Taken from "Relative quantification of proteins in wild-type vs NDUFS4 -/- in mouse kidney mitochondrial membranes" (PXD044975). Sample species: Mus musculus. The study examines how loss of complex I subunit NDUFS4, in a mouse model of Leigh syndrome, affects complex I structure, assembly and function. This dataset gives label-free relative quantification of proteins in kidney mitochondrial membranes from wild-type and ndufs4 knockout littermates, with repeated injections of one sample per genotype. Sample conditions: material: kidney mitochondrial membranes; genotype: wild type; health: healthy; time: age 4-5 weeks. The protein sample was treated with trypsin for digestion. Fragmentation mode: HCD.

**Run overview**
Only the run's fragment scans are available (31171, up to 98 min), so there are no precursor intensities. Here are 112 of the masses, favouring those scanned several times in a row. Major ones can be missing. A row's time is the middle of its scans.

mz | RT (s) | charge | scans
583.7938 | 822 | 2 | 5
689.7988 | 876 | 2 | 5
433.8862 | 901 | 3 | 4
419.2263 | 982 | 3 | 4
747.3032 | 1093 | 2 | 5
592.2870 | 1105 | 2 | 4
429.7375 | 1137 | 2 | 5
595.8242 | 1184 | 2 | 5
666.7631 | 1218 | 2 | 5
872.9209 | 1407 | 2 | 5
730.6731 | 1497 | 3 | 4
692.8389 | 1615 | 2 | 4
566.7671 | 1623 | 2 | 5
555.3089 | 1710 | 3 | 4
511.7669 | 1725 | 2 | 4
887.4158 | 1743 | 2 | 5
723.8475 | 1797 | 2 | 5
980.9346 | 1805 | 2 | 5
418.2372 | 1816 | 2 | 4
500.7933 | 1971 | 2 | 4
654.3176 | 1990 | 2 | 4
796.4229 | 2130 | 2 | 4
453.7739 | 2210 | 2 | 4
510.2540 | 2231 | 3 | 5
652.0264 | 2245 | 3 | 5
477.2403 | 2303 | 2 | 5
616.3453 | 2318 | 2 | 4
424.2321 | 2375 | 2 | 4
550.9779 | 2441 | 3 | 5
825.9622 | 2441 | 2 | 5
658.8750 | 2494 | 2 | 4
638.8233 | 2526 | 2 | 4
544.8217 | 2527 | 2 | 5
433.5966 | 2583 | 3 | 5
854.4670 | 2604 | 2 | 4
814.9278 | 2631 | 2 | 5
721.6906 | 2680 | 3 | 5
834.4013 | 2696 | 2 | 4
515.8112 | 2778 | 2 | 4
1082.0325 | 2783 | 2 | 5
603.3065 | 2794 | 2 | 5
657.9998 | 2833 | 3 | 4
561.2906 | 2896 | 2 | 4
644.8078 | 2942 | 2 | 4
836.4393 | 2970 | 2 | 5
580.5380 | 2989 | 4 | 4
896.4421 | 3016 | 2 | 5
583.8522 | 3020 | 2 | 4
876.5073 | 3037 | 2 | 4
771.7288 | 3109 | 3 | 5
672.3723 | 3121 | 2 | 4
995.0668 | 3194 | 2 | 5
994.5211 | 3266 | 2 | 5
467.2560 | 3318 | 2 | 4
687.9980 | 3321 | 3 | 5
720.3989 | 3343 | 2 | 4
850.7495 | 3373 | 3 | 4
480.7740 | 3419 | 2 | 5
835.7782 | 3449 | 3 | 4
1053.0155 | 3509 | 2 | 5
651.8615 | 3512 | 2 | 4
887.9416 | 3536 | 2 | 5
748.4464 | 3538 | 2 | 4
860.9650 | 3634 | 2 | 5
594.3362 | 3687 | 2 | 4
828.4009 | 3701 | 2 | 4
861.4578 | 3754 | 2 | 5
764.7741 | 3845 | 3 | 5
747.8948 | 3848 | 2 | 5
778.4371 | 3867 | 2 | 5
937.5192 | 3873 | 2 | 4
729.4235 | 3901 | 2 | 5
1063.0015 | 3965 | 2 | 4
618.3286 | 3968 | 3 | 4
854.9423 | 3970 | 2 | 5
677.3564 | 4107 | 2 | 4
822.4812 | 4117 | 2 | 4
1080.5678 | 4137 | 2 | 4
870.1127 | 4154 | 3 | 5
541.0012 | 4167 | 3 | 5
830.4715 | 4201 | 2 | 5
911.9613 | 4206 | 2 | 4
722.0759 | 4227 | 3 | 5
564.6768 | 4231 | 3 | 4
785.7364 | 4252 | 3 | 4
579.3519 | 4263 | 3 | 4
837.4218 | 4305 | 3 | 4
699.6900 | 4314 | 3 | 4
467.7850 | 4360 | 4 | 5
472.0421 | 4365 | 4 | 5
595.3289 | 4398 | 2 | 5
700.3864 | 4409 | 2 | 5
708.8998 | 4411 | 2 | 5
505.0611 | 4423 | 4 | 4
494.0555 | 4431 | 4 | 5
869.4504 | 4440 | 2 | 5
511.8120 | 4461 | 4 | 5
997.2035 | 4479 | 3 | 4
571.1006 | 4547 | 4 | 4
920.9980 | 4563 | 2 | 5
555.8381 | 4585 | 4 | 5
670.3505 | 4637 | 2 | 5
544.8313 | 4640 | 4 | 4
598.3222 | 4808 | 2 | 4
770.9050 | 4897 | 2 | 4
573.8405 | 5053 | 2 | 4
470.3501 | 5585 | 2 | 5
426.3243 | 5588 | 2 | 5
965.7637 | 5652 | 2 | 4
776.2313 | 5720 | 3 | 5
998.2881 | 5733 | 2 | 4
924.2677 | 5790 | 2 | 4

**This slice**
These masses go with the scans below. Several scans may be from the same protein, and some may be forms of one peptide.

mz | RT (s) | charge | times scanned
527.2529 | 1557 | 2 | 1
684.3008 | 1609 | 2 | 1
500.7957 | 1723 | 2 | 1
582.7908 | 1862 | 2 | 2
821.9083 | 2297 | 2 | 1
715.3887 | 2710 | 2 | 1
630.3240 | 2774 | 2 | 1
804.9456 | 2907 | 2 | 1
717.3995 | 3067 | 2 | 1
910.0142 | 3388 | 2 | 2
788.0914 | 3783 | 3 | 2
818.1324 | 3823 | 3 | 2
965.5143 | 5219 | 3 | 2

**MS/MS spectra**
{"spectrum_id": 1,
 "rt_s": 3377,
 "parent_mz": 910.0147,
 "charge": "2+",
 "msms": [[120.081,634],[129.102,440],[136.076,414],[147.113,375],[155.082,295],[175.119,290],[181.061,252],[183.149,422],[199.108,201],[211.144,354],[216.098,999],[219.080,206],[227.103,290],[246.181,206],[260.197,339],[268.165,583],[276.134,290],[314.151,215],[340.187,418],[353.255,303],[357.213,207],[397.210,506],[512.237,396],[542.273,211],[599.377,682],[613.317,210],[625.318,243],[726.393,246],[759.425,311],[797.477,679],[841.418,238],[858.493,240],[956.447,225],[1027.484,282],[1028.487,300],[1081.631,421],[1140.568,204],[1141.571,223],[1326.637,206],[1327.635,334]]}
Explained peaks: y1 = 147.113 | y2 = 260.197 | y5 = 599.377 | y7 = 797.477 | y10 = 1081.631 | b2 = 211.144 | b3 = 268.165 | b6 = 625.318 | y1-H2O = 129.102 | a2 = 183.149 | internal PLE = 340.187 | internal PGLE = 397.210 | internal PGLED = 512.237
Shortlist: {"LPGLEDLGVQPTPLELK": "99%"}
Source protein: NADH dehydrogenase [ubiquinone] 1 alpha subcomplex subunit 9, mitochondrial (Ndufa9, Q9DC69)

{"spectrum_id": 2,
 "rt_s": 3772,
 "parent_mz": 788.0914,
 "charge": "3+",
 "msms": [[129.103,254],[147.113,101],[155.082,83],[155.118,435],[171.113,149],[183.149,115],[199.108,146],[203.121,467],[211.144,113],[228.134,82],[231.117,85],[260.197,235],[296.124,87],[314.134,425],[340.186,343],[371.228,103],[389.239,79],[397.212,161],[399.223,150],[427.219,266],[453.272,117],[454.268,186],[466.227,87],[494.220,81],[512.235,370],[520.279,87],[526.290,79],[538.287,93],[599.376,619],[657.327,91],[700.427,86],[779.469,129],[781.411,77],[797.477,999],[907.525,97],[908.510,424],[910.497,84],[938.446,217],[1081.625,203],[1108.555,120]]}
Relative to scan 1, this peptide measures about 543.24 Da heavier. Recurring here: scan 1's y1, y2, y5, y7 and y10.
Explained peaks: y1 = 147.113 | y2 = 260.197 | y3 = 389.239 | y5 = 599.376 | y6 = 700.427 | y7 = 797.477 | y10 = 1081.625 | b2 = 231.117 | b6 = 657.327 | y1-H2O = 129.103 | y3-H2O = 371.228 | y7-H2O = 779.469 | y8-H2O = 907.525 | y8-NH3 = 908.510 | y8-H2O++ = 454.268 | a2 = 203.121 | internal PG = 155.082 | internal GL = 171.113 | internal LP-CO = 183.149 | internal PT = 199.108 | internal LP = 211.144 | internal VQ = 228.134 | internal PTD-H2O = 296.124 | internal PTD = 314.134 | internal PLE = 340.186 | internal PTDL = 427.219 | internal PLEL = 453.272 | internal PGLED = 512.235 | internal PTPLE = 538.287
Shortlist: {"VMPTDLPGLEDLGVQPTPLELK": "90%"}
Source protein: NADH dehydrogenase [ubiquinone] 1 alpha subcomplex subunit 9, mitochondrial (Ndufa9, Q9DC69)

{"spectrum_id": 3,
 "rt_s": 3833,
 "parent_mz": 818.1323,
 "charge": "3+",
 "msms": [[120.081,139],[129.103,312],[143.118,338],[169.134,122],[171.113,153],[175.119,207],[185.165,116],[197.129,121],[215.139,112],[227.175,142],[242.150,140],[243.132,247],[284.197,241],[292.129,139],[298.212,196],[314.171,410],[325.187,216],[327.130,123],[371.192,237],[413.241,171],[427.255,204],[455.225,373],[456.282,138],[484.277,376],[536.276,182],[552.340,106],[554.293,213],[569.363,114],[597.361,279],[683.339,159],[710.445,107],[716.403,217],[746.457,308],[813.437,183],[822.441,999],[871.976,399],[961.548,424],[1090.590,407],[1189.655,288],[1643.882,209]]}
Explained peaks: y1 = 175.119 | y6 = 746.457 | y9 = 961.548 | y10 = 1090.590 | y11 = 1189.655 | y14++ = 716.403 | y16 = 1643.882 | y16++ = 822.441 | y17++ = 871.976 | b2 = 171.113 | b3 = 284.197 | b4 = 413.241 | b5 = 484.277 | b6 = 597.361 | b7 = 710.445 | y16-H2O++ = 813.437 | a2 = 143.118 | a5 = 456.282 | a6 = 569.363 | internal VP-CO = 169.134 | internal VP = 197.129 | internal TL = 215.139 | internal II = 227.175 | internal IE = 243.132 | internal ALL = 298.212 | internal IEA = 314.171 | internal PDGG = 327.130 | internal IIEA = 427.255 | internal PDGGK = 455.225 | internal PDGGKV = 554.293 | F immonium = 120.081
Shortlist: {"GIIEALLVPDGGKVEGGTPLFTLR": "99%"}
Source protein: Dihydrolipoyllysine-residue succinyltransferase component of 2-oxoglutarate dehydrogenase complex, mitochondrial (Dlst, Q9D2G2)

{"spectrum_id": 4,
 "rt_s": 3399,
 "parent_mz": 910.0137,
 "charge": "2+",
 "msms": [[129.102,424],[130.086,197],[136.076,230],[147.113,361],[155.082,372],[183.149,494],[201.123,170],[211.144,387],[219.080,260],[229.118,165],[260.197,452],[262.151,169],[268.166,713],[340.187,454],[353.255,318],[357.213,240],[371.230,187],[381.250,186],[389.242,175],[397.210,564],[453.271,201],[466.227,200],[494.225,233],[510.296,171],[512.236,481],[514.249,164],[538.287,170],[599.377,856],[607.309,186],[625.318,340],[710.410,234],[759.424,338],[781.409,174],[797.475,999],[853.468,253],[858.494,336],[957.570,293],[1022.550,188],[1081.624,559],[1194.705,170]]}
Same precursor as scan 1 and at about the same time. The peaks in common include that scan's b2, b3, b6, y1, y2, y5, y7 and y10.
Explained peaks: y1 = 147.113 | y2 = 260.197 | y3 = 389.242 | y5 = 599.377 | y7 = 797.475 | y10 = 1081.624 | y11 = 1194.705 | y16++ = 853.468 | b2 = 211.144 | b3 = 268.166 | b4 = 381.250 | b5 = 510.296 | b6 = 625.318 | b10 = 1022.550 | y1-H2O = 129.102 | y1-NH3 = 130.086 | y3-H2O = 371.230 | b6-H2O = 607.309 | a2 = 183.149 | a4 = 353.255 | internal PG = 155.082 | internal DL-CO = 201.123 | internal DL = 229.118 | internal PLE = 340.187 | internal PGLE = 397.210 | internal PLEL = 453.271 | internal PGLED = 512.236 | internal PTPLE = 538.287
Shortlist: {"LPGLEDLGVQPTPLELK": "99%"}
Source protein: NADH dehydrogenase [ubiquinone] 1 alpha subcomplex subunit 9, mitochondrial (Ndufa9, Q9DC69)

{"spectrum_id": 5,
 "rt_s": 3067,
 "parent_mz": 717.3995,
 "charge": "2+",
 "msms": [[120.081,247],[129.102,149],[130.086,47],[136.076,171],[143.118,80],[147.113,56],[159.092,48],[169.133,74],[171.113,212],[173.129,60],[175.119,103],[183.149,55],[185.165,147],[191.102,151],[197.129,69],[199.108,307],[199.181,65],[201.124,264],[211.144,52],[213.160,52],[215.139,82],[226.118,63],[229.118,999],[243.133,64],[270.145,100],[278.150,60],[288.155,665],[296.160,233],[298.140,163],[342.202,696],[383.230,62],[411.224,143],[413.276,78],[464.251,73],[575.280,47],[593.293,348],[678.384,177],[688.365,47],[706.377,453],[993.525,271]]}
Explained peaks: y2 = 191.102 | y3 = 288.155 | y10 = 993.525 | b2 = 229.118 | b3 = 342.202 | y3-H2O = 270.145 | y4-H2O = 383.230 | a2 = 201.124 | internal VP-CO = 169.133 | internal PT-CO = 171.113 | internal IP-CO = 183.149 | internal LV-CO = 185.165 | internal VP = 197.129 | internal PT = 199.108 | internal IP = 211.144 | internal LV = 213.160 | internal EL-CO = 215.139 | internal EL = 243.133 | internal PPT-H2O = 278.150 | internal PPT = 296.160 | internal PAE = 298.140 | internal PAEI = 411.224 | internal PPTPA = 464.251 | internal PPTPAE = 593.293
Shortlist: {"VELVPPTPAEIPTA": "80%"}
Source protein: ATP synthase F(0) complex subunit g, mitochondrial (Atp5mg, Q9CPQ8), if the peptide is right

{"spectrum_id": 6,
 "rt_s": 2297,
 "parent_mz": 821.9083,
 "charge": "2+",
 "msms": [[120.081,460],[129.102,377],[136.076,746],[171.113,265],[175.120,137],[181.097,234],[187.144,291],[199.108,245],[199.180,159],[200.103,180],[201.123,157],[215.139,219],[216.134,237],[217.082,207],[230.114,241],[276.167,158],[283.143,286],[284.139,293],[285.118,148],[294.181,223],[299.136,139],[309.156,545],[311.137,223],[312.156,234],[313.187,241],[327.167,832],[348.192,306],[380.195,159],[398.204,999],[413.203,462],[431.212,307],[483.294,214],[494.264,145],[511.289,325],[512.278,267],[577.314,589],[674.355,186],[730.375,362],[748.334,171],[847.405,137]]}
Explained peaks: b2 = 217.082 | b4 = 431.212 | y3-H2O = 348.192 | b3-H2O = 312.156 | b4-H2O = 413.203 | b5-H2O = 512.278 | F immonium = 120.081
Shortlist: {"DTLTVVTADHSHVFT": "25%"}
Source protein: Alkaline phosphatase, tissue-nonspecific isozyme (Alpl, P09242), if the peptide is right

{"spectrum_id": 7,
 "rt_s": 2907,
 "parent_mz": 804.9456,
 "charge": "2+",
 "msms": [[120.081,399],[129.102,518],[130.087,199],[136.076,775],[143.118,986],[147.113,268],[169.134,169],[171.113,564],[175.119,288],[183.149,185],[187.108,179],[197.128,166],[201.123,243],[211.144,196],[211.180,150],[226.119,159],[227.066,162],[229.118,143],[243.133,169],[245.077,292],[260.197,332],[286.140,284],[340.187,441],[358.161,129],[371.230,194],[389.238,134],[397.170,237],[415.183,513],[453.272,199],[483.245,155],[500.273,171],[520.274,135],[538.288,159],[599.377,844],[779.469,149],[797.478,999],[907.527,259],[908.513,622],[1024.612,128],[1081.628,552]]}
Relative to scan 4, this peptide measures about 210.14 Da lighter. Recurring here: that scan's y1, y2, y3, y5, y7 and y10. Shifted by that mass: scan 4's b4 to 171.113 (b2 here), b6 to 415.183 (b4 here).
Explained peaks: y1 = 147.113 | y2 = 260.197 | y3 = 389.238 | y5 = 599.377 | y7 = 797.478 | y9 = 1024.612 | y10 = 1081.628 | b2 = 171.113 | b4 = 415.183 | y1-H2O = 129.102 | y1-NH3 = 130.087 | y3-H2O = 371.230 | y7-H2O = 779.469 | y8-H2O = 907.527 | y8-NH3 = 908.513 | b4-H2O = 397.170 | a2 = 143.118 | internal PL-CO = 183.149 | internal DL-CO = 201.123 | internal PL = 211.144 | internal QP = 226.119 | internal ED-H2O = 227.066 | internal DL = 229.118 | internal LE = 243.133 | internal ED = 245.077 | internal DLG = 286.140 | internal PLE = 340.187 | internal LED = 358.161 | internal PLEL = 453.272 | internal PTPLE = 538.288
Shortlist: {"GLEDLGVQPTPLELK": "99%"}
Source protein: NADH dehydrogenase [ubiquinone] 1 alpha subcomplex subunit 9, mitochondrial (Ndufa9, Q9DC69)

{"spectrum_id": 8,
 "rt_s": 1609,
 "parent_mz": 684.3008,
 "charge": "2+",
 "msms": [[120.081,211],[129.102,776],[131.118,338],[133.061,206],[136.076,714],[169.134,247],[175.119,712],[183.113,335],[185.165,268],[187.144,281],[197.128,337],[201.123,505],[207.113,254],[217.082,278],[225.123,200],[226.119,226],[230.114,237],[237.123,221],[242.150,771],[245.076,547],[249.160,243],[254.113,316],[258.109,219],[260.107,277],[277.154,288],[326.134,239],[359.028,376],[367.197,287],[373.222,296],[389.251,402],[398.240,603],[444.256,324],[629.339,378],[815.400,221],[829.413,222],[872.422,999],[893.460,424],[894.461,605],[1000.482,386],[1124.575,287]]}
Explained peaks: y1 = 175.119 | b3-H2O = 326.134 | a2 = 201.123
Shortlist: {"EVDM[Oxidation]SNIQEMR": "25%", "EVDMSNIQEM[Oxidation]R": "5%"}
The peaks do not settle the modification site.
Source protein: Dihydrolipoyllysine-residue succinyltransferase component of 2-oxoglutarate dehydrogenase complex, mitochondrial (Dlst, Q9D2G2), if the peptide is right

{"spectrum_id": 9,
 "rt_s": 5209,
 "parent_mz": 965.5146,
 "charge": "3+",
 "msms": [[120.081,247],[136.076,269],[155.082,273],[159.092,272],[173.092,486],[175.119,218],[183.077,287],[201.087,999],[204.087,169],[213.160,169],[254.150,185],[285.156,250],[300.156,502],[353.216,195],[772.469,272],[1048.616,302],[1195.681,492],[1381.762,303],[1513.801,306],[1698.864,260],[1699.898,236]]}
Explained peaks: y1 = 175.119 | y7 = 772.469 | y9 = 1048.616 | y10 = 1195.681 | y11 = 1381.762 | b2 = 201.087 | b3 = 300.156 | b2-H2O = 183.077 | a2 = 173.092 | internal VL = 213.160 | internal LNG = 285.156 | F immonium = 120.081 | Y immonium = 136.076 | W immonium = 159.092
Shortlist: {"EAVLNGLVATEVWMWFYIGEIIGKR": "90%"}
Source protein: ATP synthase F(0) complex subunit g, mitochondrial (Atp5mg, Q9CPQ8)

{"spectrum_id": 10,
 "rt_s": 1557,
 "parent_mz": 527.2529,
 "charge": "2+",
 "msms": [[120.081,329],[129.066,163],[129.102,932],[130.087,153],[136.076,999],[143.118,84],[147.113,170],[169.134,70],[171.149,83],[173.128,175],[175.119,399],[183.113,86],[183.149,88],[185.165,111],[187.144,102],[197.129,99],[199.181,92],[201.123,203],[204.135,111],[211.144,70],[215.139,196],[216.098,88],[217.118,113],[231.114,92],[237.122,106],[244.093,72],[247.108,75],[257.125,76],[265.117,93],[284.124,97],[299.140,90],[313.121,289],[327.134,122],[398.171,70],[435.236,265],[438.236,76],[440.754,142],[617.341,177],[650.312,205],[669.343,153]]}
Explained peaks: y1 = 147.113 | y2 = 204.135 | y4 = 438.236 | y6 = 650.312 | b2 = 129.066 | b3 = 257.125 | y1-H2O = 129.102 | y1-NH3 = 130.087 | internal PDA = 284.124 | F immonium = 120.081 | Y immonium = 136.076
Shortlist: {"GAQFPDAYGK": "99%"}
Source protein: Transmembrane protein 256 (Tmem256, Q5F285)

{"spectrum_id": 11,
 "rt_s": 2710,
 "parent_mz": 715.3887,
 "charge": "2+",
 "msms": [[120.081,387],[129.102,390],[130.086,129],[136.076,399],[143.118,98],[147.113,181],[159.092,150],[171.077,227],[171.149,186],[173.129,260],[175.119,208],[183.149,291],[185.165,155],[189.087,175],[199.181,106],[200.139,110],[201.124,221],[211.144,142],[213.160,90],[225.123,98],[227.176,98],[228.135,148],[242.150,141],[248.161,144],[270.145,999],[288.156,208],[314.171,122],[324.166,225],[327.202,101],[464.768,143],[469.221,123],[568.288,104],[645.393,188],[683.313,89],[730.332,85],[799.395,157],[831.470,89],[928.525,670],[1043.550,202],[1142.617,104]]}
Explained peaks: y1 = 147.113 | y2 = 248.161 | y6 = 645.393 | y7 = 831.470 | y8 = 928.525 | y8++ = 464.768 | y9 = 1043.550 | y10 = 1142.617 | b2 = 189.087 | b3 = 288.156 | y1-H2O = 129.102 | y1-NH3 = 130.086 | b2-H2O = 171.077 | b3-H2O = 270.145 | internal TV-CO = 173.129 | internal VL-CO = 185.165 | internal QV-CO = 200.139 | internal TV = 201.124 | internal VL = 213.160 | internal QV = 228.135 | internal VVD = 314.171 | internal PWGQ = 469.221 | internal PWGQV = 568.288 | W immonium = 159.092
Shortlist: {"STVVDPWGQVLTK": "99%"}
Source protein: Omega-amidase NIT2 (Nit2, Q9JHW2)

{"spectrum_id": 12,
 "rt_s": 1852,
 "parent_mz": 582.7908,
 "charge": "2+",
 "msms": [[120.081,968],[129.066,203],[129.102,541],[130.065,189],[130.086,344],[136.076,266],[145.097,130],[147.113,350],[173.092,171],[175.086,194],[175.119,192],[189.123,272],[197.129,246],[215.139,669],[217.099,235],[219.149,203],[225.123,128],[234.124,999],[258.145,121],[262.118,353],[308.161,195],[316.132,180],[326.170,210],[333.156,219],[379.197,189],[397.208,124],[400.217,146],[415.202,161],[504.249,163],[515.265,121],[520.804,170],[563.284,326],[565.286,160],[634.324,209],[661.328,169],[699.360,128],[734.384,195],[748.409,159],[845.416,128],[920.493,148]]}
Explained peaks: y2 = 189.123 | y5 = 504.249 | b2 = 262.118 | b3 = 333.156 | b6 = 661.328 | b8 = 845.416 | b3-NH3 = 316.132 | a2 = 234.124 | internal AEKA = 400.217 | internal PSMV = 415.202 | F immonium = 120.081
Shortlist: {"NFAEKAPSMVA": "98%"}
Source protein: ATP synthase F(0) complex subunit g, mitochondrial (Atp5mg, Q9CPQ8)

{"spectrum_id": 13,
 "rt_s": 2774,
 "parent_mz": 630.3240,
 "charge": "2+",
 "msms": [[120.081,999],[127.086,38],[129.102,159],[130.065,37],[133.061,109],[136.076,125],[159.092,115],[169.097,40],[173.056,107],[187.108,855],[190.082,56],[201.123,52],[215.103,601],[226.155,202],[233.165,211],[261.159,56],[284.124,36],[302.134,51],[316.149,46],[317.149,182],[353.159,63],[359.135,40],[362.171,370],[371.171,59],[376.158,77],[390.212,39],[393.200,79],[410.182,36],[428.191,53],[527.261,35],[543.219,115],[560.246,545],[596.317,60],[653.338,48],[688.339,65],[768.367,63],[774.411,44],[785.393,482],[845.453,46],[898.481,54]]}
Explained peaks: y1 = 133.061 | y2 = 190.082 | y3 = 376.158 | y5 = 560.246 | y6 = 688.339 | y7 = 785.393 | y7++ = 393.200 | y8 = 898.481 | b2 = 215.103 | b3 = 362.171 | y2-NH3 = 173.056 | y3-NH3 = 359.135 | y5-NH3 = 543.219 | y7-NH3 = 768.367 | a2 = 187.108 | internal PK = 226.155 | internal FL-CO = 233.165 | internal FL = 261.159 | internal PSW-H2O = 353.159 | internal PSW = 371.171 | internal PSWG = 428.191 | internal PKPSW = 596.317 | internal PKPSWG = 653.338 | F immonium = 120.081 | W immonium = 159.092
Shortlist: {"DVFLPKPSWGN": "99%"}
Source protein: Aspartate aminotransferase, mitochondrial (Got2, P05202)

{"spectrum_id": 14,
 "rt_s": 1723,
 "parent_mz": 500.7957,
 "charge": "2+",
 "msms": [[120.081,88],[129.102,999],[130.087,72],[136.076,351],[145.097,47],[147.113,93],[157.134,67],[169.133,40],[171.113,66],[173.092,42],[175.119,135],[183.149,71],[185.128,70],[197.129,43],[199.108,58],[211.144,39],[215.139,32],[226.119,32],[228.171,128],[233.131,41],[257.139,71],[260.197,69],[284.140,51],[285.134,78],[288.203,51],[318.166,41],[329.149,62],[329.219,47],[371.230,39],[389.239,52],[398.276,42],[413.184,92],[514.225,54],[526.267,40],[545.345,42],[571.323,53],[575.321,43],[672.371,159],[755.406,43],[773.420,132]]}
Explained peaks: y1 = 147.113 | y2 = 260.197 | y3 = 389.239 | y4 = 575.321 | y5 = 672.371 | y6 = 773.420 | b2 = 228.171 | b3 = 329.219 | y1-H2O = 129.102 | y1-NH3 = 130.087 | y3-H2O = 371.230 | y6-H2O = 755.406 | b2-NH3 = 211.144 | internal PWE = 413.184 | internal PWEL = 526.267
Shortlist: {"VKTPWELK": "99%"}
Source protein: ATP synthase F(0) complex subunit 8 (Mtatp8, P03930)

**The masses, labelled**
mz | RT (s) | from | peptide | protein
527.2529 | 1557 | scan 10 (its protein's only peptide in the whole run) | GAQFPDAYGK | Tmem256 (rests on one peptide)
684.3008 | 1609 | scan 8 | EVDM[Oxidation]SNIQEMR (only a guess) | Dlst, if the peptide is right
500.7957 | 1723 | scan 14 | VKTPWELK | Mtatp8
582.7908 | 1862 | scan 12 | NFAEKAPSMVA | Atp5mg
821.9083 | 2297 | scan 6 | DTLTVVTADHSHVFT (only a guess) | Alpl, if the peptide is right
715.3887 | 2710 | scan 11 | STVVDPWGQVLTK | Nit2
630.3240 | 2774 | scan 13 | DVFLPKPSWGN | Got2
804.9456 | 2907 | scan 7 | GLEDLGVQPTPLELK | Ndufa9
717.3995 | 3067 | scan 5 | VELVPPTPAEIPTA (uncertain) | Atp5mg, if the peptide is right
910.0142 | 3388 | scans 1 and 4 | LPGLEDLGVQPTPLELK | Ndufa9
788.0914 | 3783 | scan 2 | VMPTDLPGLEDLGVQPTPLELK | Ndufa9
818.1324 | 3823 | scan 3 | GIIEALLVPDGGKVEGGTPLFTLR | Dlst
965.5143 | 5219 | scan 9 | EAVLNGLVATEVWMWFYIGEIIGKR | Atp5mg

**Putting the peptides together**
- Scans 1, 2, 4 and 7: 3 peptides of NADH dehydrogenase [ubiquinone] 1 alpha subcomplex subunit 9, mitochondrial (Ndufa9, Q9DC69). These scans cover residues 327-348 of its 377 residues.
- Scans 9 and 12: 2 peptides of ATP synthase F(0) complex subunit g, mitochondrial (Atp5mg, Q9CPQ8). These scans cover residues 7-17 and 72-96 of its 103 residues. Scan 5 may belong here too.